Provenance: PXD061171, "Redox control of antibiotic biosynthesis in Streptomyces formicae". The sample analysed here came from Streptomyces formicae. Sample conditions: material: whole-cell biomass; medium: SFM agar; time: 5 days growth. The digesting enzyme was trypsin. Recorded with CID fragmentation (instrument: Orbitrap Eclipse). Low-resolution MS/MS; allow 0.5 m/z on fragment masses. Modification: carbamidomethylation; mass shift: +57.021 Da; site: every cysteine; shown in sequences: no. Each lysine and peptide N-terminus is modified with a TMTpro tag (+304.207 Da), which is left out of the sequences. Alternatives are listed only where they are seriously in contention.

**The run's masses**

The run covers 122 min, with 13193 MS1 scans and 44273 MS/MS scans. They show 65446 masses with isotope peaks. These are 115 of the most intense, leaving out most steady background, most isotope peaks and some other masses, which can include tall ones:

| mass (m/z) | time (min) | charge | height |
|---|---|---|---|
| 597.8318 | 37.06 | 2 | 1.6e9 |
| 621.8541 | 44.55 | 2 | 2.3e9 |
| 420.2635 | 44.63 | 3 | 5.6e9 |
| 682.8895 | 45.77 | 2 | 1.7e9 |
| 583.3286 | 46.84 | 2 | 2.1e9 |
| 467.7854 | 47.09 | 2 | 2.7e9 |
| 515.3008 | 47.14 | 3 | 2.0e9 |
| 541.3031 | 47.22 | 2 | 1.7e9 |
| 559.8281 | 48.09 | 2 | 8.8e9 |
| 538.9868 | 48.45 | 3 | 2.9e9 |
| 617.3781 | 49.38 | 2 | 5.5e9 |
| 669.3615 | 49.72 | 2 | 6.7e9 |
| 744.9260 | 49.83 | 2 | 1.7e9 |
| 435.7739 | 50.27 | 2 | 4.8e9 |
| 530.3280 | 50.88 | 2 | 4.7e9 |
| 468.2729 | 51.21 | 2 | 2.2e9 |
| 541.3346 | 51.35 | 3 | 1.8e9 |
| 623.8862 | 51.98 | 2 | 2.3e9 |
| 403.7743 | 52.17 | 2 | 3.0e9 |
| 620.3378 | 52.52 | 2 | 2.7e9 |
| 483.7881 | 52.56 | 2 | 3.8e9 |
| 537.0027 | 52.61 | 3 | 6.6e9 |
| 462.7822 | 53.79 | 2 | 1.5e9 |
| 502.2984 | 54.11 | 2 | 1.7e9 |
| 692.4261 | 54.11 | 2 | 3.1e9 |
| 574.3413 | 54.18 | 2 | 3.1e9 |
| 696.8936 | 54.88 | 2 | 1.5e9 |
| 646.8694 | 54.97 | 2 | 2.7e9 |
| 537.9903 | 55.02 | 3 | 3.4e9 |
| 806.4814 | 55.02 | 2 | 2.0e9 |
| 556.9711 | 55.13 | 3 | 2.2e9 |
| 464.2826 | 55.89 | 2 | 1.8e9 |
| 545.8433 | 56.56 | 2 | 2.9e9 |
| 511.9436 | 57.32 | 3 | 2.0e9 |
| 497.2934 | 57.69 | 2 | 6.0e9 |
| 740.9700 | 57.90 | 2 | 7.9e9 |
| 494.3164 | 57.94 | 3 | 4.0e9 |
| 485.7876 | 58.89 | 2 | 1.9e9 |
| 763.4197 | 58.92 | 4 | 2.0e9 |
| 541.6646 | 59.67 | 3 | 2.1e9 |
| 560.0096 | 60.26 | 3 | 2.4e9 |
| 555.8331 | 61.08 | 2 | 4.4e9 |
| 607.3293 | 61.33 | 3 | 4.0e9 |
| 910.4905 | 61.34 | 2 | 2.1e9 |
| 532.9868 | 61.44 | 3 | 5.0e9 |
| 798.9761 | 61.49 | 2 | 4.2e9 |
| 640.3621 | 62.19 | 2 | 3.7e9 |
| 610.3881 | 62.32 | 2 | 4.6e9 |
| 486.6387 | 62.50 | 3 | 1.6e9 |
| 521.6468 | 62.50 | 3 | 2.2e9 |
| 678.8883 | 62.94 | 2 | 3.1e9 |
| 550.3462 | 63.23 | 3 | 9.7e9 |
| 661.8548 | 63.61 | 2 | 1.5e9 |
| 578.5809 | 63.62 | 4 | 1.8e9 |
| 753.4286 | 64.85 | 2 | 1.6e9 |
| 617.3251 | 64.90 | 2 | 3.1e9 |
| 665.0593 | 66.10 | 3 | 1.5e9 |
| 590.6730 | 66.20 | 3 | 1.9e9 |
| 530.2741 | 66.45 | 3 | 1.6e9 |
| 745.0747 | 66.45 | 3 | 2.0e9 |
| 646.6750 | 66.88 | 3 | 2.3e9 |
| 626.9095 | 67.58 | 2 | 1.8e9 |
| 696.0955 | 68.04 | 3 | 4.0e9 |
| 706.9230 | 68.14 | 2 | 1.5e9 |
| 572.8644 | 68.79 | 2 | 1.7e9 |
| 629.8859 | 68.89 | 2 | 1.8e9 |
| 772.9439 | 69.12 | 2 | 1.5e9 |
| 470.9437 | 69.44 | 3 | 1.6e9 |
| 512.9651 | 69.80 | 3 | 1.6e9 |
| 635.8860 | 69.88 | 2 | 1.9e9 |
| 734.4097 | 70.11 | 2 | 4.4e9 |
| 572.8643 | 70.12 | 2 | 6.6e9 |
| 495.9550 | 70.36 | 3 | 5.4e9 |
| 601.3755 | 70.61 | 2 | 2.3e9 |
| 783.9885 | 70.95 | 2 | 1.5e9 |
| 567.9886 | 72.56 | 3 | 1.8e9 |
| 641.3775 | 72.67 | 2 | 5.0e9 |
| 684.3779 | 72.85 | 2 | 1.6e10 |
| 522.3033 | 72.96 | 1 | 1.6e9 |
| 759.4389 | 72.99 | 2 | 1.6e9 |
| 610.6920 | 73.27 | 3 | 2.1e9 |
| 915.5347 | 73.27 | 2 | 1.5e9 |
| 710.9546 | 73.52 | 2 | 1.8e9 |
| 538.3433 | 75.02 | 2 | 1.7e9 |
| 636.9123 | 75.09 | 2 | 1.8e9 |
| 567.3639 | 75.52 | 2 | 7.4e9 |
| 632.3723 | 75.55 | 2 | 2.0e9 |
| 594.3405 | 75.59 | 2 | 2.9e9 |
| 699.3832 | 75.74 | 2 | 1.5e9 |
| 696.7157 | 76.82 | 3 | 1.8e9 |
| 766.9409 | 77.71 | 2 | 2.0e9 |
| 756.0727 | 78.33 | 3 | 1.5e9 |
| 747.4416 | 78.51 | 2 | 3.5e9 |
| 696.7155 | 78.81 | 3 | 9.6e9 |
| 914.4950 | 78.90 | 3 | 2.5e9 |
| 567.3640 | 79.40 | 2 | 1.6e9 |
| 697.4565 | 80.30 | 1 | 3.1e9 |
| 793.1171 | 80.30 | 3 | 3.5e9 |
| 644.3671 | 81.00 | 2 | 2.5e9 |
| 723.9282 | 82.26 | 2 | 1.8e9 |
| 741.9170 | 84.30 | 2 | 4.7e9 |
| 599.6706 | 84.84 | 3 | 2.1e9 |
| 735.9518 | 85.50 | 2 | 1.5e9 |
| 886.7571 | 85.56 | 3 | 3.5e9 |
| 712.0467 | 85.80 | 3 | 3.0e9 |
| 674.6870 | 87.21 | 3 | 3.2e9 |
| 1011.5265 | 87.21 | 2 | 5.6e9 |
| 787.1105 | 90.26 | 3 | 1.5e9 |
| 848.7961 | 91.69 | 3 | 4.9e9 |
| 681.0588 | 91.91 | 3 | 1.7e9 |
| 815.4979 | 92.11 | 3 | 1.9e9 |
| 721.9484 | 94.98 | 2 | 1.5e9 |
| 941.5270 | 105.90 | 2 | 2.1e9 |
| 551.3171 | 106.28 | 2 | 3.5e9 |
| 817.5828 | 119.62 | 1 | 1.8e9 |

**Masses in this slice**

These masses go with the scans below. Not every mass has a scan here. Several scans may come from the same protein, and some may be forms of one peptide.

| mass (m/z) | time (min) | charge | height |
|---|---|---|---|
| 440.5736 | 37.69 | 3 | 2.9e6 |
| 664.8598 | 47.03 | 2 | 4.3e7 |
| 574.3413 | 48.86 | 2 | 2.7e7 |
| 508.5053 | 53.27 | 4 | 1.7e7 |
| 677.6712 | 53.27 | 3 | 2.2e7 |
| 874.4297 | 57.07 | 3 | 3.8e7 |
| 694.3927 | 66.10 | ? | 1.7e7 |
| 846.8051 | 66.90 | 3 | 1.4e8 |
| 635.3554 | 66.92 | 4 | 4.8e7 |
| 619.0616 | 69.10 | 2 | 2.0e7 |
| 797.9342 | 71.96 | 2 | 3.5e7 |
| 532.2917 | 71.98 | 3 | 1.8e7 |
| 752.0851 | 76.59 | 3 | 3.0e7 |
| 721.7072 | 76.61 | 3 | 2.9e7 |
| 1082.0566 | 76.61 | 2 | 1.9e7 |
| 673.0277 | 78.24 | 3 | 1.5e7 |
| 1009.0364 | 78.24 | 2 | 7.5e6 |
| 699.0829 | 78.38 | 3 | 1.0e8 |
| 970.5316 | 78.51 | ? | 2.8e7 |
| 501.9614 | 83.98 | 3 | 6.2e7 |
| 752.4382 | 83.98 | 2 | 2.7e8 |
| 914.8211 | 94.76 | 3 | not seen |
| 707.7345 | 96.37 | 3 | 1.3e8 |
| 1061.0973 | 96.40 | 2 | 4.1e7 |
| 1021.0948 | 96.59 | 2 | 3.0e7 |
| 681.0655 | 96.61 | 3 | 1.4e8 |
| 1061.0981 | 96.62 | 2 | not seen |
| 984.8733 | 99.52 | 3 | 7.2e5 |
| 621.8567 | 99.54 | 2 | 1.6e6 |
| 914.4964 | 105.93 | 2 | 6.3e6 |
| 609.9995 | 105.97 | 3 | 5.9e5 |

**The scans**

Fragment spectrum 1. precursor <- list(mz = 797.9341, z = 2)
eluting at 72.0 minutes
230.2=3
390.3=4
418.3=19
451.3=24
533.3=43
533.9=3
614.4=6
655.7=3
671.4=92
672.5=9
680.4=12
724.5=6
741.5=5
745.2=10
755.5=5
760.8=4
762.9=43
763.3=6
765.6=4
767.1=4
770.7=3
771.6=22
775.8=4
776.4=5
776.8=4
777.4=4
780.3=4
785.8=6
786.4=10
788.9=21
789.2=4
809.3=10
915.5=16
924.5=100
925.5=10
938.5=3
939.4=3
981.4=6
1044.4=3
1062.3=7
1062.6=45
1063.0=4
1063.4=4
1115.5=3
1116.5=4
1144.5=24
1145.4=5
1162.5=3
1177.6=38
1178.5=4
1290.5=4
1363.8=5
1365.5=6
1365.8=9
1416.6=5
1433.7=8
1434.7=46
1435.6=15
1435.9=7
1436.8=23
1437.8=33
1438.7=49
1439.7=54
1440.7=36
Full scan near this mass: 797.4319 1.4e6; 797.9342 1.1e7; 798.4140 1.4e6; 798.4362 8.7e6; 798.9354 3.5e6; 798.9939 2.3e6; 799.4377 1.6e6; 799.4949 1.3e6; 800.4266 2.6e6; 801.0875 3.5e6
Top candidate: IDFEDGYK [99%]
Fragment matches: a1 (390.3), b1 (418.3), y1 (451.3), b2 (533.3), y2 (614.4), y3 (671.4), y3 isotope (672.5), b3 (680.4), y4 (786.4), precursor-H2O++ (788.9), b4 (809.3), y5 (915.5), b5 (924.5), b5 isotope (925.5), b6 (981.4), y6 (1062.6), a7 (1116.5), b7 (1144.5), b7 isotope (1145.4), y7 (1177.6), y7 isotope (1178.5)

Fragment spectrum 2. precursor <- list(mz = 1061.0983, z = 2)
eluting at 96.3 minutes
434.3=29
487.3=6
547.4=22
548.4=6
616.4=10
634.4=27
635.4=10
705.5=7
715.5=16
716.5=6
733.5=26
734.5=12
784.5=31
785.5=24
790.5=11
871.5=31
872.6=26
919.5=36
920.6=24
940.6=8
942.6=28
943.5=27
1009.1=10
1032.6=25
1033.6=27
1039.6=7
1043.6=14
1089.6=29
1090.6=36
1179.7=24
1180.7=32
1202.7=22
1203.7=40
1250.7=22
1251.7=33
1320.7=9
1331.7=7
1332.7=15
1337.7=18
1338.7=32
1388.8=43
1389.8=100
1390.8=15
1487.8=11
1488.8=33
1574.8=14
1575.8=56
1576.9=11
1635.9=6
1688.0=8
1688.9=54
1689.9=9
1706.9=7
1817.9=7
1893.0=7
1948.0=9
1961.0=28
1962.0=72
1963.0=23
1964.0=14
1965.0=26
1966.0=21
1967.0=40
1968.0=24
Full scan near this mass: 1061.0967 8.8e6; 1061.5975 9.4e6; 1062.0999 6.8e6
Top candidate: ELSVGELFASPTVAGLAR [99%]
Fragment matches: b1 (434.3), y5 (487.3), b2 (547.4), b2 isotope (548.4), b3-H2O (616.4), b3 (634.4), b3 isotope (635.4), a4 (705.5), b4-H2O (715.5), b4 (733.5), b4 isotope (734.5), y8 (784.5), b5 (790.5), y9 (871.5), b6 (919.5), b6 isotope (920.6), y10 (942.6), b7 (1032.6), y11 (1089.6), b8 (1179.7), y12 (1202.7), b9 (1250.7), y13 (1331.7), b10 (1337.7), y14 (1388.8), y15 (1487.8), y16 (1574.8), y17 (1688.0)

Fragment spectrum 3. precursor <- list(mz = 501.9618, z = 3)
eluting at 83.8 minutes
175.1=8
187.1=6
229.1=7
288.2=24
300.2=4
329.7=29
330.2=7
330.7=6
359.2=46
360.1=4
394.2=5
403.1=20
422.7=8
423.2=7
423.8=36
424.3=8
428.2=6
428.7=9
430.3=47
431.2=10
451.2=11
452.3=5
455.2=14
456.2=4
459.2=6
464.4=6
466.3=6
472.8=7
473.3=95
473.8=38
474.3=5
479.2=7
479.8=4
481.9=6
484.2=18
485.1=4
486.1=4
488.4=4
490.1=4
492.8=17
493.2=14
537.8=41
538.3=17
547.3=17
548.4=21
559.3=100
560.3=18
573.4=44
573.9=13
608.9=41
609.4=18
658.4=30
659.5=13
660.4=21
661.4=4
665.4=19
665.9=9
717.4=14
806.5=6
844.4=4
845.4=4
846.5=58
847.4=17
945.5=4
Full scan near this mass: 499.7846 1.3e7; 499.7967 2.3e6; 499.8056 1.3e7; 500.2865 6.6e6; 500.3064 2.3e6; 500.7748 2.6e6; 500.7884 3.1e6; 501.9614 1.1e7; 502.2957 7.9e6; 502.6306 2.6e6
Top candidate: IELGEVEAAIR [99%]
Fragment matches: y1 (175.1), y2 (288.2), y6++ (329.7), y3 (359.2), y3 isotope (360.1), y7++ (394.2), y8++ (422.7), b5++ (423.8), y4 (430.3), y4 isotope (431.2), b6-H2O++ (464.4), b6++ (473.3), y9++ (479.2), b7++ (537.8), b2 (547.3), y5 (559.3), y5 isotope (560.3), b8++ (573.4), b9++ (608.9), y6 (658.4), y6 isotope (659.5), b3 (660.4), b3 isotope (661.4), b10++ (665.4), b4 (717.4), y8 (844.4), b5 (846.5), b5 isotope (847.4), b6 (945.5)

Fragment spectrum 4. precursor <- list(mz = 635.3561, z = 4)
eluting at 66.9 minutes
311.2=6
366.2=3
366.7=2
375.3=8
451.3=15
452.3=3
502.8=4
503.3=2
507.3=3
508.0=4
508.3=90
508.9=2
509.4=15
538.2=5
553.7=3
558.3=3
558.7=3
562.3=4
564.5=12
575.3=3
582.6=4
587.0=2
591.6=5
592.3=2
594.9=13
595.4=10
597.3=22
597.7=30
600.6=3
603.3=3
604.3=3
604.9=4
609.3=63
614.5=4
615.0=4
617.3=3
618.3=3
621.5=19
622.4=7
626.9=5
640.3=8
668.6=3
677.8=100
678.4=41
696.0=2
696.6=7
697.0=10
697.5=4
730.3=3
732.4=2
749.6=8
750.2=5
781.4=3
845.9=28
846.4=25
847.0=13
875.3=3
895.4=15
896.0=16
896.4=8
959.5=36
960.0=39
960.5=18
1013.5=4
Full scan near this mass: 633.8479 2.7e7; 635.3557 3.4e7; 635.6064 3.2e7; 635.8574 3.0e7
Top candidate: ERIDSVALSNGDEVQIGK [99%]
Fragment matches: y4++ (375.3), y1 (451.3), y1 isotope (452.3), y2 (508.3), a2 (562.3), b8++ (594.9), y3 (621.5), y3 isotope (622.4), y4 (749.6), b12++ (781.4), b13++ (845.9), b14++ (896.0), b15++ (960.0)

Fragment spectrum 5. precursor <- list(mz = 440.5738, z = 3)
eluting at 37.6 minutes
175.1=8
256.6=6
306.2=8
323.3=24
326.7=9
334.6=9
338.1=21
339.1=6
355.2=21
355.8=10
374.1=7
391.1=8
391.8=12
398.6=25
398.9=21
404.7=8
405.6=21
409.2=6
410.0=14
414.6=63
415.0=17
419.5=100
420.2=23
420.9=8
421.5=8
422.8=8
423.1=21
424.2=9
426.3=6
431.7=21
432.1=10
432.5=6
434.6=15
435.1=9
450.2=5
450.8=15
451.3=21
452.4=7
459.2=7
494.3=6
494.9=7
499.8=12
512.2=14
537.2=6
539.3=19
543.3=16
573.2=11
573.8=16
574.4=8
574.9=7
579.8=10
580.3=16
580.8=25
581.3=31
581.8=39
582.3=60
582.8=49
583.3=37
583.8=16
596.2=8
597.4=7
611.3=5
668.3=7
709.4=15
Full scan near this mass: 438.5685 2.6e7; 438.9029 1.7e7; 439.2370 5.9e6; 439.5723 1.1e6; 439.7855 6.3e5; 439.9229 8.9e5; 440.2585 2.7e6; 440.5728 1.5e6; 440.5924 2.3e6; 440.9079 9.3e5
Top candidate: SM[Oxidation]LGVAHER [90%]
Fragment matches: y1 (175.1), y4++ (256.6), y5++ (306.2), y6++ (334.6), b4++ (355.2), b5++ (404.7), y4 (512.2), b2 (539.3), b8++ (573.2), y5 (611.3), y6 (668.3), b4 (709.4)

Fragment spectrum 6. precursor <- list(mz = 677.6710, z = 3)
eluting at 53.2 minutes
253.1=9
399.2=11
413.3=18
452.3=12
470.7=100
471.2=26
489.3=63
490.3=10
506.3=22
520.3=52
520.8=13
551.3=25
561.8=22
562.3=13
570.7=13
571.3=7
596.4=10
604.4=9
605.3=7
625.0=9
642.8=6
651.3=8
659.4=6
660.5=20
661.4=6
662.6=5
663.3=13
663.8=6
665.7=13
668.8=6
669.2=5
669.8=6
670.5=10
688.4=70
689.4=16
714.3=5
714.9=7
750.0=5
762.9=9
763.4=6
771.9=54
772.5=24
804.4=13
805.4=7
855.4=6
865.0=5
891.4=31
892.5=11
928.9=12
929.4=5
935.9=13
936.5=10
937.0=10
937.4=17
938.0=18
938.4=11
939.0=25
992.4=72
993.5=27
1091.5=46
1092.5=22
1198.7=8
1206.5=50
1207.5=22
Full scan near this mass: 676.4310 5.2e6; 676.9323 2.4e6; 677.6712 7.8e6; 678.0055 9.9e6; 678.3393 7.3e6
Top candidate: FVHHDVTSEADWQR [99%]
Fragment matches: b4++ (413.3), b1 (452.3), b5++ (470.7), y3 (489.3), y3 isotope (490.3), b6++ (520.3), b2 (551.3), b7-H2O++ (561.8), b7++ (570.7), y4 (604.4), a3 (660.5), y11-H2O++ (663.3), b9-H2O++ (669.8), b3 (688.4), b3 isotope (689.4), b10++ (714.9), b11-H2O++ (762.9), b11++ (771.9), y6 (804.4), y6 isotope (805.4), b12++ (865.0), y7 (891.4), y7 isotope (892.5), b13++ (928.9), y8 (992.4), y8 isotope (993.5), y9 (1091.5), y9 isotope (1092.5), y10 (1206.5), y10 isotope (1207.5)

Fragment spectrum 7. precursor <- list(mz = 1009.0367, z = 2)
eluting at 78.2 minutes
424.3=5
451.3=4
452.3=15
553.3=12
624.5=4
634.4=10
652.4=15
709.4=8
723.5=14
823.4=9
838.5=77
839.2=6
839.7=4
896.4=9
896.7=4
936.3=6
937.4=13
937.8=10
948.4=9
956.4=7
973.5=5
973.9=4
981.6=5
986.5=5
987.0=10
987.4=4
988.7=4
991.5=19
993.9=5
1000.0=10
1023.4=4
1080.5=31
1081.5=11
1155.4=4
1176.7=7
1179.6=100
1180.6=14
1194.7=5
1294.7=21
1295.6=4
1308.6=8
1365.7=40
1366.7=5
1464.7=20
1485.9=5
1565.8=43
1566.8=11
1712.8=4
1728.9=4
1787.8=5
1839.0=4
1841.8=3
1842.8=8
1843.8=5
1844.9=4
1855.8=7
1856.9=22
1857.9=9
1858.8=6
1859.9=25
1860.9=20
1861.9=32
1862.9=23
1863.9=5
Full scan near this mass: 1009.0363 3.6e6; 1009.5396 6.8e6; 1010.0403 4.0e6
Top candidate: FTVADVGSLNGTYVNR [99%]
Fragment matches: a1 (424.3), b1 (452.3), b2 (553.3), a3 (624.5), b3-H2O (634.4), y5 or b3 (652.4), y6 (709.4), b4 (723.5), y7 (823.4), b5 (838.5), b6 (937.4), precursor-H2O++ (1000.0), y9 (1023.4), y10 (1080.5), y10 isotope (1081.5), b9-H2O (1176.7), y11 (1179.6), y11 isotope (1180.6), b9 (1194.7), y12 (1294.7), y12 isotope (1295.6), b10 (1308.6), y13 (1365.7), y13 isotope (1366.7), y14 (1464.7), y15 (1565.8), y15 isotope (1566.8), b14 (1728.9), b15 (1842.8), b15 isotope (1843.8)

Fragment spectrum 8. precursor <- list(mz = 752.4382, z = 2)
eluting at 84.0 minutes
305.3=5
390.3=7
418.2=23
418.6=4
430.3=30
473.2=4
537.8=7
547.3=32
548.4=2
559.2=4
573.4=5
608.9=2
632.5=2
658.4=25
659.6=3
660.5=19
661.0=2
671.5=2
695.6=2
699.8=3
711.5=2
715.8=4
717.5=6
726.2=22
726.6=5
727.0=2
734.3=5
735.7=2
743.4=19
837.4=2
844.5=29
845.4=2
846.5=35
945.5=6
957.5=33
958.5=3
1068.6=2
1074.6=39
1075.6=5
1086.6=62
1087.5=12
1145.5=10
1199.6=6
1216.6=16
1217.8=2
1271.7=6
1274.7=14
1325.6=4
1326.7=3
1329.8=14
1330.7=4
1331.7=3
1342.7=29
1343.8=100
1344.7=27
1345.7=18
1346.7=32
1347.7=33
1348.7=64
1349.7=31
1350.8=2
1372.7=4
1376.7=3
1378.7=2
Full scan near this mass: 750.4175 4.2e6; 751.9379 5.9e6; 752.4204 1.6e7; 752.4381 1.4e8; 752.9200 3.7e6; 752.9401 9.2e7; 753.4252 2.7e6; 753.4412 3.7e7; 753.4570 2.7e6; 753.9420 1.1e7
The same neutral mass as scan 3, in a different charge state and at about the same time. Shared peaks include that scan's b3, b4, b5, b6, y4, y5, y6 and y8.
Top candidate: IELGEVEAAIR [99%]
Fragment matches: a1 (390.3), b1 (418.2), y4 (430.3), b2 (547.3), b2 isotope (548.4), y5 (559.2), a3 (632.5), y6 (658.4), y6 isotope (659.6), b3 (660.5), b4 (717.5), precursor-H2O++ (743.4), y8 (844.5), y8 isotope (845.4), b5 (846.5), b6 (945.5), y9 (957.5), y9 isotope (958.5), y10-H2O (1068.6), b7 (1074.6), b7 isotope (1075.6), y10 (1086.6), y10 isotope (1087.5), b8 (1145.5), b9 (1216.6), b9 isotope (1217.8), b10 (1329.8), b10 isotope (1330.7)

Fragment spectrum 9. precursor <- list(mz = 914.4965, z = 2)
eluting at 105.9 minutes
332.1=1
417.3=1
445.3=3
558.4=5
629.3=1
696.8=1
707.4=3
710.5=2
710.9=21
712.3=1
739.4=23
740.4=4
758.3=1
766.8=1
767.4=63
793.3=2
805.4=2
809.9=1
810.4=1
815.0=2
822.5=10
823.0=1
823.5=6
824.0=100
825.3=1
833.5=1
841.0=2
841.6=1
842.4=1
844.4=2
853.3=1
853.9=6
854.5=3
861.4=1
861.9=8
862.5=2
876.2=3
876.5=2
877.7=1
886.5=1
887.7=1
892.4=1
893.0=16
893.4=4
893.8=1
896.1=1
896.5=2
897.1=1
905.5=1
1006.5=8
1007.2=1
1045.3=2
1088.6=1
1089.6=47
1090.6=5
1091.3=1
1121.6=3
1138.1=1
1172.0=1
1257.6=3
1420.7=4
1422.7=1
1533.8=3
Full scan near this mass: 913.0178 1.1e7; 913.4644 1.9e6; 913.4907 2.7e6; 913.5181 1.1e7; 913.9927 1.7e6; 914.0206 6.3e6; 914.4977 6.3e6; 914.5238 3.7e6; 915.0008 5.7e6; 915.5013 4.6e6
Top candidate: TGPFDPGLPAYLIY [99%]
Fragment matches: b2-H2O (445.3), b4 (707.4), y6 (739.4), y6 isotope (740.4), b5 (822.5), y9 (1006.5), b8 (1089.6), b8 isotope (1090.6), y10 (1121.6), b10 (1257.6), b11 (1420.7), b12 (1533.8)

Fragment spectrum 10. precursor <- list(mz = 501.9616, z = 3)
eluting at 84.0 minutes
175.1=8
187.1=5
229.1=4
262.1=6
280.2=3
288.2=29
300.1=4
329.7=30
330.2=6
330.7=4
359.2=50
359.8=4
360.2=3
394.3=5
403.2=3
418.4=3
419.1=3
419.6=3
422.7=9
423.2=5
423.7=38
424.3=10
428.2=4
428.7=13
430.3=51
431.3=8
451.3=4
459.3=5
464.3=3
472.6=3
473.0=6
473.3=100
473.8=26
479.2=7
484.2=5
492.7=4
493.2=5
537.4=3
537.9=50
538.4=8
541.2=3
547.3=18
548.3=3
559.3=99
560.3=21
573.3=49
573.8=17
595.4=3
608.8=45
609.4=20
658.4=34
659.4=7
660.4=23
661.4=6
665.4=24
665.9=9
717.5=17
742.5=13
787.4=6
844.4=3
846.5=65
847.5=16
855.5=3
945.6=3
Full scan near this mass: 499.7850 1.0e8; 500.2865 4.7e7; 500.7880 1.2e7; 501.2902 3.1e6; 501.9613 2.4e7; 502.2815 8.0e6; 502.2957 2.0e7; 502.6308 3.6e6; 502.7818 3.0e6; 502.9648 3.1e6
The same precursor as scan 3 and at about the same time. The peaks in common include that scan's y4, y5, y6, y6++, y7++, y8, y8++ and y9++.
Top candidate: IELGEVEAAIR [99%]
Fragment matches: y1 (175.1), y5++ (280.2), y2 (288.2), y6++ (329.7), y3 (359.2), y7++ (394.3), b1 (418.4), y8++ (422.7), b5++ (423.7), y4 (430.3), y4 isotope (431.3), b6++ (473.3), y9++ (479.2), b7++ (537.9), b2 (547.3), b2 isotope (548.3), y5 (559.3), y5 isotope (560.3), b8++ (573.3), b9++ (608.8), y6 (658.4), y6 isotope (659.4), b3 (660.4), b3 isotope (661.4), b10++ (665.4), b4 (717.5), y7 (787.4), y8 (844.4), b5 (846.5), b5 isotope (847.5), b6 (945.6)

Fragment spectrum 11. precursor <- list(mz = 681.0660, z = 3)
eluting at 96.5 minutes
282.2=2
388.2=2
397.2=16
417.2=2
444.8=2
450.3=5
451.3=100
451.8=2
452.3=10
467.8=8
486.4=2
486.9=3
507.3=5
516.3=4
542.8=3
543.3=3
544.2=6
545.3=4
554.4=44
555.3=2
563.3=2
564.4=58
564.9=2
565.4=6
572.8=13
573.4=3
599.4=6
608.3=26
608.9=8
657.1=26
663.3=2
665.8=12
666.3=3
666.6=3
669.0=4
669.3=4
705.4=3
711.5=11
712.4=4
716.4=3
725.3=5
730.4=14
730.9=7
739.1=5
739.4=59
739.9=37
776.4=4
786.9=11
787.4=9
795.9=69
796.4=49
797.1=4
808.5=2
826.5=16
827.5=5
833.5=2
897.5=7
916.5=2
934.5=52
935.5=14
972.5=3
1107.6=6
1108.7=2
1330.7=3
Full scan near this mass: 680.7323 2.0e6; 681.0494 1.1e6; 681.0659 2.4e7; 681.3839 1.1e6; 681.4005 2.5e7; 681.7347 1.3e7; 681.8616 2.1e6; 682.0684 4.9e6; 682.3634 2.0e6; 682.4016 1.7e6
Top candidate: IATDAGTPLADFLK [99%]
Fragment matches: y1 (451.3), b7++ (467.8), b8-H2O++ (507.3), b8++ (516.3), y7++ (554.4), y2 (564.4), b9++ (572.8), b10-H2O++ (599.4), b10++ (608.3), b11-H2O++ (657.1), b11++ (665.8), y10++ (669.0), b4 (705.4), y3 (711.5), y3 isotope (712.4), b12-H2O++ (730.4), b12++ (739.4), b5 (776.4), b13-H2O++ (786.9), b13++ (795.9), y4 (826.5), y4 isotope (827.5), b6 (833.5), y5 (897.5), b7-H2O (916.5), b7 (934.5), b7 isotope (935.5), y7 (1107.6), y7 isotope (1108.7), b11 (1330.7)

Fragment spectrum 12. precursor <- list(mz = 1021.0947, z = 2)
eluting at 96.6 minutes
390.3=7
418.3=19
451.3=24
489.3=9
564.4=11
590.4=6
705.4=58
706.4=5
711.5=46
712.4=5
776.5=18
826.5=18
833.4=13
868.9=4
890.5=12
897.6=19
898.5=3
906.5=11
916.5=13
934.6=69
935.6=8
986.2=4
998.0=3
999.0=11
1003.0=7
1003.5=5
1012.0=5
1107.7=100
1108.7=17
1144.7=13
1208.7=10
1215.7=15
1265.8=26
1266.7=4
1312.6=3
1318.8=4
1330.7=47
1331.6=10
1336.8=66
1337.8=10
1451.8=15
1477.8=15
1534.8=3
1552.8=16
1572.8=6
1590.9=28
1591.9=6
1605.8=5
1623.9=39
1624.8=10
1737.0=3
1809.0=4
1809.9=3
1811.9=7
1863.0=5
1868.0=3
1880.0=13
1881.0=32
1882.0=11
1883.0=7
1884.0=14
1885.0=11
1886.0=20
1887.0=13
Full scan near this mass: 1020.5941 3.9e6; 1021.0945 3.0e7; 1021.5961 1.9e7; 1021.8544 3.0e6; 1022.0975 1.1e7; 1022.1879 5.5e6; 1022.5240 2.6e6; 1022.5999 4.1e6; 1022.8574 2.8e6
The same neutral mass as scan 11, in a different charge state and at about the same time. The peaks in common include scan 11's b7, b11, y1, y2, y3, y4, y5 and y7.
Top candidate: IATDAGTPLADFLK [99%]
Fragment matches: a1 (390.3), b1 (418.3), y1 (451.3), b2 (489.3), y2 (564.4), b3 (590.4), b4 (705.4), b4 isotope (706.4), y3 (711.5), y3 isotope (712.4), b5 (776.5), y4 (826.5), b6 (833.4), y5 (897.6), y5 isotope (898.5), a7 (906.5), b7-H2O (916.5), b7 (934.6), b7 isotope (935.6), a8 (1003.5), precursor-H2O++ (1012.0), y7 (1107.7), y7 isotope (1108.7), b9 (1144.7), y8 (1208.7), b10 (1215.7), y9 (1265.8), y9 isotope (1266.7), y10-H2O (1318.8), b11 (1330.7), b11 isotope (1331.6), y10 (1336.8), y10 isotope (1337.8), y11 (1451.8), b12 (1477.8), y12-H2O (1534.8), y12 (1552.8), b13-H2O (1572.8), b13 (1590.9), b13 isotope (1591.9), y13-H2O (1605.8), y13 (1623.9), y13 isotope (1624.8)

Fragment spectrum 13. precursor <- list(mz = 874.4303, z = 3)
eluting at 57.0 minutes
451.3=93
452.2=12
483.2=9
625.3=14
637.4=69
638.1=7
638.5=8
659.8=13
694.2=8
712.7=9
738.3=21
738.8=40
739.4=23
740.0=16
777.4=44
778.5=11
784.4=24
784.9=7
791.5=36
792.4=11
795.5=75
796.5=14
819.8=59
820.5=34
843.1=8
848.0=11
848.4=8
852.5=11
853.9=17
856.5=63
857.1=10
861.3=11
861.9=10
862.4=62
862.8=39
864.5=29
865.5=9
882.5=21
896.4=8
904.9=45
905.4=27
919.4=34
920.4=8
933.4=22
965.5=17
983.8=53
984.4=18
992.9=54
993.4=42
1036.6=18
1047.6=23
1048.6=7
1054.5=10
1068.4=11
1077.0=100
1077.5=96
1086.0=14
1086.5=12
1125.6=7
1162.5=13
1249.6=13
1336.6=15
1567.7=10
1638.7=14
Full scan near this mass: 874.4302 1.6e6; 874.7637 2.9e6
Top candidate: DGTNVQQDSSCAATSGTWK [99%]
Fragment matches: y1 (451.3), y1 isotope (452.2), b9++ (625.3), y2 (637.4), b10-H2O++ (659.8), b12++ (784.4), b5 (791.5), b5 isotope (792.4), y4 (795.5), y4 isotope (796.5), b13++ (819.8), y13-H2O++ (843.1), b14-H2O++ (861.3), y5-H2O (864.5), y5 (882.5), b15-H2O++ (904.9), b6 (919.4), b6 isotope (920.4), b16-H2O++ (933.4), y15++ or y6-H2O (965.5), b17++ (992.9), y7-H2O (1036.6), b7 (1047.6), b7 isotope (1048.6), y7 (1054.5), b18-H2O++ (1077.0), b18++ (1086.0), y8 (1125.6), b8 (1162.5), b9 (1249.6), b10 (1336.6), b12 (1567.7), b13 (1638.7)

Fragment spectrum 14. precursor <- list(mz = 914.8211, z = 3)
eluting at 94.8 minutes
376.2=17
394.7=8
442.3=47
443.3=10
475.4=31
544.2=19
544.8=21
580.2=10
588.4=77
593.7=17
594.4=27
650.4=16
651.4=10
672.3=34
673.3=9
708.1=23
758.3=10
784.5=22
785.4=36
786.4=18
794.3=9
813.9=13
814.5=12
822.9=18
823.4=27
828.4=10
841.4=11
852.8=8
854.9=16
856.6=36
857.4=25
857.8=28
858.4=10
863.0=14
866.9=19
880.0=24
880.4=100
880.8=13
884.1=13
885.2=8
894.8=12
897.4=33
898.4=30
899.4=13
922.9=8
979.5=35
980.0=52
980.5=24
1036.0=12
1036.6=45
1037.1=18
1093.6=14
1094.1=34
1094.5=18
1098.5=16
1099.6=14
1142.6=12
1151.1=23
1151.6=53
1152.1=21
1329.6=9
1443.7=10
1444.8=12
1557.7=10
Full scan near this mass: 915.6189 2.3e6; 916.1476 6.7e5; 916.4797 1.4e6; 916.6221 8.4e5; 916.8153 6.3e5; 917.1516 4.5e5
Top candidate: SSTAHLADVLDTESLLLDDPGLR [99%]
Fragment matches: b5++ (394.7), y4 (442.3), y4 isotope (443.3), b8++ (544.2), b3 (580.2), b9++ (593.7), b10++ (650.4), y6 (672.3), y6 isotope (673.3), b11++ (708.1), b12++ (758.3), y7 (785.4), y7 isotope (786.4), b13-H2O++ (813.9), b13++ (823.4), y15++ (828.4), b14++ (866.9), b15++ (922.9), b16++ (980.0), b17++ (1036.6), b18++ (1094.1), y10 (1098.5), b19++ (1151.1), y13 (1443.7)

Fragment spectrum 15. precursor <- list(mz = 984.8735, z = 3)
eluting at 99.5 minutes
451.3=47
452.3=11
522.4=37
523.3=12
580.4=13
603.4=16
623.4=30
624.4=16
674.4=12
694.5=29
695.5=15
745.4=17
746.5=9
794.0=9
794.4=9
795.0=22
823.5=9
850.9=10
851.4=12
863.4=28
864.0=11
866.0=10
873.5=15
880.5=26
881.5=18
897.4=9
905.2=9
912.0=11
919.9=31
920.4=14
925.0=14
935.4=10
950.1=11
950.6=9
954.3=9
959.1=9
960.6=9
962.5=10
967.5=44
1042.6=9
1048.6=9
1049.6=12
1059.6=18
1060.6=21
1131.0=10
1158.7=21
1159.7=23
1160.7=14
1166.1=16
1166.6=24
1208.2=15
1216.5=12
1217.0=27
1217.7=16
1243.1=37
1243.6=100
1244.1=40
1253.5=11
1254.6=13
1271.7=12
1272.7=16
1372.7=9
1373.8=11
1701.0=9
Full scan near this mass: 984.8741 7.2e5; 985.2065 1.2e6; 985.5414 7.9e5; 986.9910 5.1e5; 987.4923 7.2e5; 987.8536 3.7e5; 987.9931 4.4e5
Top candidate: QAVAAGASVVLTDVLDEEGEATAK [99%]
Fragment matches: y1 (451.3), y1 isotope (452.3), y2 (522.4), y2 isotope (523.3), b3 (603.4), y3 (623.4), y3 isotope (624.4), b4 (674.4), y4 (694.5), y4 isotope (695.5), b5 (745.4), b5 isotope (746.5), b14++ (794.4), y5 (823.5), b7 (873.5), y6 (880.5), y6 isotope (881.5), b8 (960.6), b9-NH3 (1042.6), b9 (1059.6), b10 (1158.7), y21-H2O++ (1166.6), y9 (1253.5), b11 (1271.7), b12 (1372.7)

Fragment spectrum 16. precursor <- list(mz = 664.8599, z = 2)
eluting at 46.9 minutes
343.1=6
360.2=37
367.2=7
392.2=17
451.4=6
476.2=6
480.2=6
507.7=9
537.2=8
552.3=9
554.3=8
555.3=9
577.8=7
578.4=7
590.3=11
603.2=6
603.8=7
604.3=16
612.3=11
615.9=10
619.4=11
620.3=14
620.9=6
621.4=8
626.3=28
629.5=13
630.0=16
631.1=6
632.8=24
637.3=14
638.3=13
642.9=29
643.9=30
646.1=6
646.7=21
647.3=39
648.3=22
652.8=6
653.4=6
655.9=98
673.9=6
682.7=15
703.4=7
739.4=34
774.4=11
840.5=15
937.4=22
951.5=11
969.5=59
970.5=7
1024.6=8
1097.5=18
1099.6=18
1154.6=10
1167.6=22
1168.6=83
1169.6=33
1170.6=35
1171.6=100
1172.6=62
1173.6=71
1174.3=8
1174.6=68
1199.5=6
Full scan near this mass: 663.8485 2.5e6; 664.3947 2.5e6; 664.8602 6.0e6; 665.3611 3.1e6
Top candidate: SYAITEQGR [99%]
Fragment matches: y3 (360.2), b1 (392.2), b2-H2O (537.2), b2 (555.3), y5 (590.3), b3 (626.3), precursor-H2O++ (655.9), y6 (703.4), b4 (739.4), y7 (774.4), b5 (840.5), y8 (937.4), b6-H2O (951.5), b6 (969.5), b6 isotope (970.5), b7 (1097.5), b8 (1154.6)

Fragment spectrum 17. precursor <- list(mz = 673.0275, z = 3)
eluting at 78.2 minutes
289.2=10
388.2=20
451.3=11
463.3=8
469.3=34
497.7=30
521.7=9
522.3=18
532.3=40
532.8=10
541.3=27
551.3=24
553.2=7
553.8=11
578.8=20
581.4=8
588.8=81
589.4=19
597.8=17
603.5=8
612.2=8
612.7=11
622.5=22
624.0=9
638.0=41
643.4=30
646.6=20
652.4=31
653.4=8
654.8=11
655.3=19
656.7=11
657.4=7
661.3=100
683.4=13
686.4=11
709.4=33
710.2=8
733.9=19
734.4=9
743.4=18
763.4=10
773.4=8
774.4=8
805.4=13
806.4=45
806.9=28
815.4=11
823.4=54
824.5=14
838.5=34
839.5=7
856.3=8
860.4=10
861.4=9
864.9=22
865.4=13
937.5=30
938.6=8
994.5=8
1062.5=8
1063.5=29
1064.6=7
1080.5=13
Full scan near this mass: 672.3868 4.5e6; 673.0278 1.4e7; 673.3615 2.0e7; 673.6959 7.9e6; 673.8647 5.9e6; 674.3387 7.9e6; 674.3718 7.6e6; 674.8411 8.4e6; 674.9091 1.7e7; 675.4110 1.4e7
Same neutral mass as scan 7, in a different charge state and at about the same time. Shared peaks include scan 7's b2, b5, b6, y6, y7 and y10.
Top candidate: FTVADVGSLNGTYVNR [99%]
Fragment matches: y2 (289.2), y3 (388.2), y4 (551.3), b2 (553.2), y11-H2O++ (581.4), b9-H2O++ (588.8), b9++ (597.8), y5 or b3 (652.4), y13++ or b11++ (683.4), y6 (709.4), y6 isotope (710.2), b12++ (733.9), y7-NH3 or b13-H2O++ (806.4), b13++ (815.4), y7 (823.4), y7 isotope (824.5), b5 (838.5), b5 isotope (839.5), b14++ (864.9), b6 (937.5), b6 isotope (938.6), b7 (994.5), y10-H2O (1062.5), y10 (1080.5)

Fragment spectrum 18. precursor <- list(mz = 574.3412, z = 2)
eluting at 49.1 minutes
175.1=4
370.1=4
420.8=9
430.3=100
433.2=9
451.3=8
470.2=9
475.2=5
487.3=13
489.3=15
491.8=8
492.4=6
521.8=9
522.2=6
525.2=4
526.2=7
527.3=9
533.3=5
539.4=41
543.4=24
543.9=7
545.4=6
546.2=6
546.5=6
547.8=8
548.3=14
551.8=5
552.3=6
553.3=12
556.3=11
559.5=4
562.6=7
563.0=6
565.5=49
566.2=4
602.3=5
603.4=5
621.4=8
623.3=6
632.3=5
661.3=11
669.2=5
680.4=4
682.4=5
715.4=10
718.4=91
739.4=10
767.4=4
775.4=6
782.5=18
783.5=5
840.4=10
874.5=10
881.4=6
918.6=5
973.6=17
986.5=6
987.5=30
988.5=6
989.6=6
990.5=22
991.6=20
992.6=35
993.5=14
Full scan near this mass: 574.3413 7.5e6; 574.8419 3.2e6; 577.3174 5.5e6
Top candidate: QLGDGVVR [99%]
Fragment matches: y1 (175.1), y4 (430.3), b1 (433.2), y5-H2O (527.3), y5 (545.4), b2 (546.2), precursor-H2O++ (565.5), y6 (602.3), b3 (603.4), y7 (715.4), b4 (718.4), b5 (775.4), b6 (874.5), b7 (973.6)

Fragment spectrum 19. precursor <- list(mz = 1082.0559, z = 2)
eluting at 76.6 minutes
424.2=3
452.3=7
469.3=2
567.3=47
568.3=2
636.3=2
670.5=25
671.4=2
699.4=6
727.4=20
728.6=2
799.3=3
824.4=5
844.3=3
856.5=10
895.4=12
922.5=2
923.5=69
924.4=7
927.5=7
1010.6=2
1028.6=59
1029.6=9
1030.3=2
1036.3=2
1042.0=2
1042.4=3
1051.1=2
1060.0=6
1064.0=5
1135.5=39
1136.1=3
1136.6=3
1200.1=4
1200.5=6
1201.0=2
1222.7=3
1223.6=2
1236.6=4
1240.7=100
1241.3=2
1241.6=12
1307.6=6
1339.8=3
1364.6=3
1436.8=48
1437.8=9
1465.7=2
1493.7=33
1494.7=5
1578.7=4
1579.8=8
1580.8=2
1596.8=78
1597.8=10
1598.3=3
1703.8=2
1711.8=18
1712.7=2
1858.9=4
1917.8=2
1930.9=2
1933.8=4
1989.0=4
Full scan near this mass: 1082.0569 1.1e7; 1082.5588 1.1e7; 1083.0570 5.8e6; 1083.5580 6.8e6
Top candidate: FDCPVPDTAGEPLTIAR [99%]
Fragment matches: a1 (424.2), b1 (452.3), b2 (567.3), b2 isotope (568.3), y6 (670.5), y6 isotope (671.4), a3 (699.4), b3 (727.4), b3 isotope (728.6), b4 (824.4), y8 (856.5), a5 (895.4), b5 (923.5), b5 isotope (924.4), y9 (927.5), y10-H2O (1010.6), y10 (1028.6), y10 isotope (1029.6), b7 (1135.5), y12-H2O (1222.7), b8 (1236.6), y12 (1240.7), b9 (1307.6), y13 (1339.8), b10 (1364.6), y14 (1436.8), y14 isotope (1437.8), a11 (1465.7), b11 (1493.7), b11 isotope (1494.7), y15-H2O (1578.7), y15-NH3 (1579.8), y15-NH3 isotope (1580.8), y15 (1596.8), y15 isotope (1597.8), b13 (1703.8), y16 (1711.8), y16 isotope (1712.7), b16 (1989.0)

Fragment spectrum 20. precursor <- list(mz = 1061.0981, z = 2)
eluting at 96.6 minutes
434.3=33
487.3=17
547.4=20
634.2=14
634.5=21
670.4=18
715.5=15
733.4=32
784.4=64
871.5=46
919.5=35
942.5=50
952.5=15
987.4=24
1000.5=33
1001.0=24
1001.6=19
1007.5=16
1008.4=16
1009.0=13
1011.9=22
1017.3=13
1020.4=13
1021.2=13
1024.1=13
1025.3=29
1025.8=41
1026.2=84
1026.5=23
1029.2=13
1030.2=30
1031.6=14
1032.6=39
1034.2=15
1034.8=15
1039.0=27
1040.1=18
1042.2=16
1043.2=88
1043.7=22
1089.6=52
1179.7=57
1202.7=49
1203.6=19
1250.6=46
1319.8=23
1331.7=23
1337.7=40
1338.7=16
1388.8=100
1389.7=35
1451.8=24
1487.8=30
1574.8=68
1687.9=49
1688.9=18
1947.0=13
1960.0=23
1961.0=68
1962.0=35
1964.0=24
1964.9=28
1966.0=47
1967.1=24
The same precursor as scan 2 and at about the same time. Shared peaks include that scan's y10, y11, y12, y13, y14, y15, y16 and y17.
Top candidate: ELSVGELFASPTVAGLAR [99%]
Fragment matches: b1 (434.3), y5 (487.3), b2 (547.4), b3 (634.5), y7-NH3 (670.4), b4-H2O (715.5), b4 (733.4), y8 (784.4), y9 (871.5), b6 (919.5), y10 (942.5), b7 (1032.6), y11 (1089.6), b8 (1179.7), y12 (1202.7), y12 isotope (1203.6), b9 (1250.6), b10-H2O (1319.8), y13 (1331.7), b10 (1337.7), b10 isotope (1338.7), y14 (1388.8), y14 isotope (1389.7), y15 (1487.8), y16 (1574.8), y17 (1687.9), y17 isotope (1688.9), b17 (1947.0)

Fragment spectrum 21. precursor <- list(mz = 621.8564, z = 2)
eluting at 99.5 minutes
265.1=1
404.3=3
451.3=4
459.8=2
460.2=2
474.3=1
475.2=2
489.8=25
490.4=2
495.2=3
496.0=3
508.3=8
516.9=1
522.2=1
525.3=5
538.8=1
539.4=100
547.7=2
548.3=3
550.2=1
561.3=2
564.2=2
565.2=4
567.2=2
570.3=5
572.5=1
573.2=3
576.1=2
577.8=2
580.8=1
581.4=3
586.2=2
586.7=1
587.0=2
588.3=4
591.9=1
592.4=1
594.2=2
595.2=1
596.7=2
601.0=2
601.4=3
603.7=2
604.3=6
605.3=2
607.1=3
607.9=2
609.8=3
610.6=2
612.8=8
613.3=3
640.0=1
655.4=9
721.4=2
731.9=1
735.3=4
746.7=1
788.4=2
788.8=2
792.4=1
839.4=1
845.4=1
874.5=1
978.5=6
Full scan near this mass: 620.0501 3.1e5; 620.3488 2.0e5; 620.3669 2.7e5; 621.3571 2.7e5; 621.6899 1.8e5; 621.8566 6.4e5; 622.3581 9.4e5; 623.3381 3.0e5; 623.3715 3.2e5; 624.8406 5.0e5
Top candidate: not identified

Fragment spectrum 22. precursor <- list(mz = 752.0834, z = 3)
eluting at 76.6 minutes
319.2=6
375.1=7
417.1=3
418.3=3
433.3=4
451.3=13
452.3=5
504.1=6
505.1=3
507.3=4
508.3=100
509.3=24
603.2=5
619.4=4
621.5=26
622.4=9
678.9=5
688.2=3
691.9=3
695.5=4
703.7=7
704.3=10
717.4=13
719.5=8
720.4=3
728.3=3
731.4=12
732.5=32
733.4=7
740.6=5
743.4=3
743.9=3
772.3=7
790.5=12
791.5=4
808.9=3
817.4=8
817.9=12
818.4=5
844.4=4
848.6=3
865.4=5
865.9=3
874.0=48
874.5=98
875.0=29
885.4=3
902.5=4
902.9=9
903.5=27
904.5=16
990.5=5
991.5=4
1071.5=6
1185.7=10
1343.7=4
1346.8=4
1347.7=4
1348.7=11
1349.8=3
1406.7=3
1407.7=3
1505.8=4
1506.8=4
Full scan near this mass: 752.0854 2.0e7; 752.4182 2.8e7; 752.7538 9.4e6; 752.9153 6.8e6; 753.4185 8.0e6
Relative to scan 4, the neutral mass is about 284.17 Da lighter. Recurring here: scan 4's y1, y2 and y3. Shifted by that mass, divided by the ion's charge: that scan's b13++ to 704.3 (b11++ here).
Top candidate: IDSVALSN[Deamidated]GDEVQIGK [90%]
Fragment matches: b1 (418.3), y1-H2O (433.3), y1 (451.3), y1 isotope (452.3), y2 (508.3), y2 isotope (509.3), y3 (621.5), y3 isotope (622.4), b11++ (704.3), b4 (719.5), b4 isotope (720.4), y4-H2O (731.4), y4-NH3 (732.5), y4-NH3 isotope (733.4), b5 (790.5), b5 isotope (791.5), b13++ (817.4), y5 (848.6), b14++ (874.0), b15++ (902.9), b6 (903.5), b6 isotope (904.5), b7 (990.5), b11 (1406.7), b11 isotope (1407.7), b12 (1505.8), b12 isotope (1506.8)

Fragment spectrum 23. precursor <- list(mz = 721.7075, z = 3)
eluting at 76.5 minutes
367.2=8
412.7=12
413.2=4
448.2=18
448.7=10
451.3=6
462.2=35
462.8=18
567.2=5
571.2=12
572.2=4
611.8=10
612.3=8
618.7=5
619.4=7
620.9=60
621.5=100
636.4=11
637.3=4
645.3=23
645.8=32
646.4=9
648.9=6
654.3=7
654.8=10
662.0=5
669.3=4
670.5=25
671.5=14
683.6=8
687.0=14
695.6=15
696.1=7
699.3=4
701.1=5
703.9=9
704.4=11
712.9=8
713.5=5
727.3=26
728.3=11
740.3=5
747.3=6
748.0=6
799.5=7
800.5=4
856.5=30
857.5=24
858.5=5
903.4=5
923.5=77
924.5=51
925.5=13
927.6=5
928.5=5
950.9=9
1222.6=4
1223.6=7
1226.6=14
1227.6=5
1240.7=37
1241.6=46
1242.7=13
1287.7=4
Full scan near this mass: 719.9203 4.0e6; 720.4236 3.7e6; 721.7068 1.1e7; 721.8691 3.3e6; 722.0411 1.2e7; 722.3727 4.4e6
The same neutral mass as scan 19, at another charge and at about the same time. Shared peaks include that scan's b2, b3, b5, y6, y9 and y12.
Top candidate: FDCPVPDTAGEPLTIAR [99%]
Fragment matches: b4++ (412.7), b5++ (462.2), b2 (567.2), y12-H2O++ (611.8), b8++ (618.7), y12++ (620.9), b9-H2O++ (645.3), b9++ (654.8), y6 (670.5), y6 isotope (671.5), a3 (699.3), b3 (727.3), b3 isotope (728.3), b11++ (747.3), y7 (799.5), y7 isotope (800.5), y8 or y16++ (856.5), b5 (923.5), b5 isotope (924.5), y9 (927.6), y12-H2O (1222.6), y12-NH3 (1223.6), y12 (1240.7)

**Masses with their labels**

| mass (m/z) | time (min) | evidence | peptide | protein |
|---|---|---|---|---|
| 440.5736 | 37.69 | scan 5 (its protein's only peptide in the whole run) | SM[Oxidation]LGVAHER | MOSC domain-containing protein (A0A291QA53) (rests on one peptide) |
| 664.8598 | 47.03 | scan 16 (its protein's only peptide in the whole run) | SYAITEQGR | Transcriptional regulator, PadR family (A0A291Q2H7) (rests on one peptide) |
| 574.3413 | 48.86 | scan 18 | QLGDGVVR | Siderophore biosynthesis non-ribosomal peptide synthetase modules, Bacillibactin synthetase component F (A0A291Q0R2) |
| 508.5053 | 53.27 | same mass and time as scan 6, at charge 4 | FVHHDVTSEADWQR | 3-alpha-(Or 20-beta)-hydroxysteroid dehydrogenase (A0A291Q4B4) |
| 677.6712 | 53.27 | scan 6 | FVHHDVTSEADWQR | 3-alpha-(Or 20-beta)-hydroxysteroid dehydrogenase (A0A291Q4B4) |
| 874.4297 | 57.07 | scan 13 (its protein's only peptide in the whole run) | DGTNVQQDSSCAATSGTWK | Putative secreted protein (A0A291Q7G2) (rests on one peptide) |
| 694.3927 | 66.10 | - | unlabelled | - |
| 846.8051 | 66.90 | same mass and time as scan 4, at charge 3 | ERIDSVALSNGDEVQIGK | FHA domain-containing protein (A0A291Q319) |
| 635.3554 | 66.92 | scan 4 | ERIDSVALSNGDEVQIGK | FHA domain-containing protein (A0A291Q319) |
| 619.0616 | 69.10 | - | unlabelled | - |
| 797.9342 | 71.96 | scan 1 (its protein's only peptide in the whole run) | IDFEDGYK | Uncharacterized protein (A0A291Q2S6) (rests on one peptide) |
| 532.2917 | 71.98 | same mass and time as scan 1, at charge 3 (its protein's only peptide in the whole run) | IDFEDGYK | Uncharacterized protein (A0A291Q2S6) (rests on one peptide) |
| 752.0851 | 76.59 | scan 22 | IDSVALSN[Deamidated]GDEVQIGK | FHA domain-containing protein (A0A291Q319) |
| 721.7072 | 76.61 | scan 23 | FDCPVPDTAGEPLTIAR | Siderophore biosynthesis non-ribosomal peptide synthetase modules, Bacillibactin synthetase component F (A0A291Q0R2) |
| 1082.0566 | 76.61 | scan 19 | FDCPVPDTAGEPLTIAR | Siderophore biosynthesis non-ribosomal peptide synthetase modules, Bacillibactin synthetase component F (A0A291Q0R2) |
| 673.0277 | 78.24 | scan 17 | FTVADVGSLNGTYVNR | FHA domain-containing protein (A0A291Q319) |
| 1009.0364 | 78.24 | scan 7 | FTVADVGSLNGTYVNR | FHA domain-containing protein (A0A291Q319) |
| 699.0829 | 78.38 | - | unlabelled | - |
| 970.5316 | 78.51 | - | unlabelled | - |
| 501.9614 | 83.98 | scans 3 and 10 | IELGEVEAAIR | Siderophore biosynthesis non-ribosomal peptide synthetase modules, Bacillibactin synthetase component F (A0A291Q0R2) |
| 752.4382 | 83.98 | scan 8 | IELGEVEAAIR | Siderophore biosynthesis non-ribosomal peptide synthetase modules, Bacillibactin synthetase component F (A0A291Q0R2) |
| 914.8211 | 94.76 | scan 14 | SSTAHLADVLDTESLLLDDPGLR | Siderophore biosynthesis non-ribosomal peptide synthetase modules, Bacillibactin synthetase component F (A0A291Q0R2) |
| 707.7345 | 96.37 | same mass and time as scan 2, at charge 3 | ELSVGELFASPTVAGLAR | Siderophore biosynthesis non-ribosomal peptide synthetase modules, Bacillibactin synthetase component F (A0A291Q0R2) |
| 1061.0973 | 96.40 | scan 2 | ELSVGELFASPTVAGLAR | Siderophore biosynthesis non-ribosomal peptide synthetase modules, Bacillibactin synthetase component F (A0A291Q0R2) |
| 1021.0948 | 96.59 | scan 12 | IATDAGTPLADFLK | Siderophore biosynthesis non-ribosomal peptide synthetase modules, Bacillibactin synthetase component F (A0A291Q0R2) |
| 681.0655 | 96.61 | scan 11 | IATDAGTPLADFLK | Siderophore biosynthesis non-ribosomal peptide synthetase modules, Bacillibactin synthetase component F (A0A291Q0R2) |
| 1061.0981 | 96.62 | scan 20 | ELSVGELFASPTVAGLAR | Siderophore biosynthesis non-ribosomal peptide synthetase modules, Bacillibactin synthetase component F (A0A291Q0R2) |
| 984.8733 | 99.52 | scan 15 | QAVAAGASVVLTDVLDEEGEATAK | 3-alpha-(Or 20-beta)-hydroxysteroid dehydrogenase (A0A291Q4B4) |
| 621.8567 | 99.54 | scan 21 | unlabelled | - |
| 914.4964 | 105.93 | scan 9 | TGPFDPGLPAYLIY | Siderophore biosynthesis non-ribosomal peptide synthetase modules, Bacillibactin synthetase component F (A0A291Q0R2) |
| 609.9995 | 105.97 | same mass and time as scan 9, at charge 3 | TGPFDPGLPAYLIY | Siderophore biosynthesis non-ribosomal peptide synthetase modules, Bacillibactin synthetase component F (A0A291Q0R2) |

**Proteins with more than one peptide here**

- Scans 2, 3, 8, 9, 10, 11, 12, 14, 18, 19, 20 and 23: 7 peptides of Siderophore biosynthesis non-ribosomal peptide synthetase modules, Bacillibactin synthetase component F (KY5_0303c, A0A291Q0R2). These scans cover residues 307-320, 573-595, 612-625, 877-887, 1027-1052 and 1195-1211 of its 1319 residues.
- Scans 4, 7, 17 and 22: 3 peptides of FHA domain-containing protein (KY5_1113c, A0A291Q319). These scans cover residues 132-165 of its 177 residues.
- Scans 6 and 15: 2 peptides of 3-alpha-(Or 20-beta)-hydroxysteroid dehydrogenase (KY5_1543, A0A291Q4B4). These scans cover residues 27-50 and 58-71 of its 256 residues.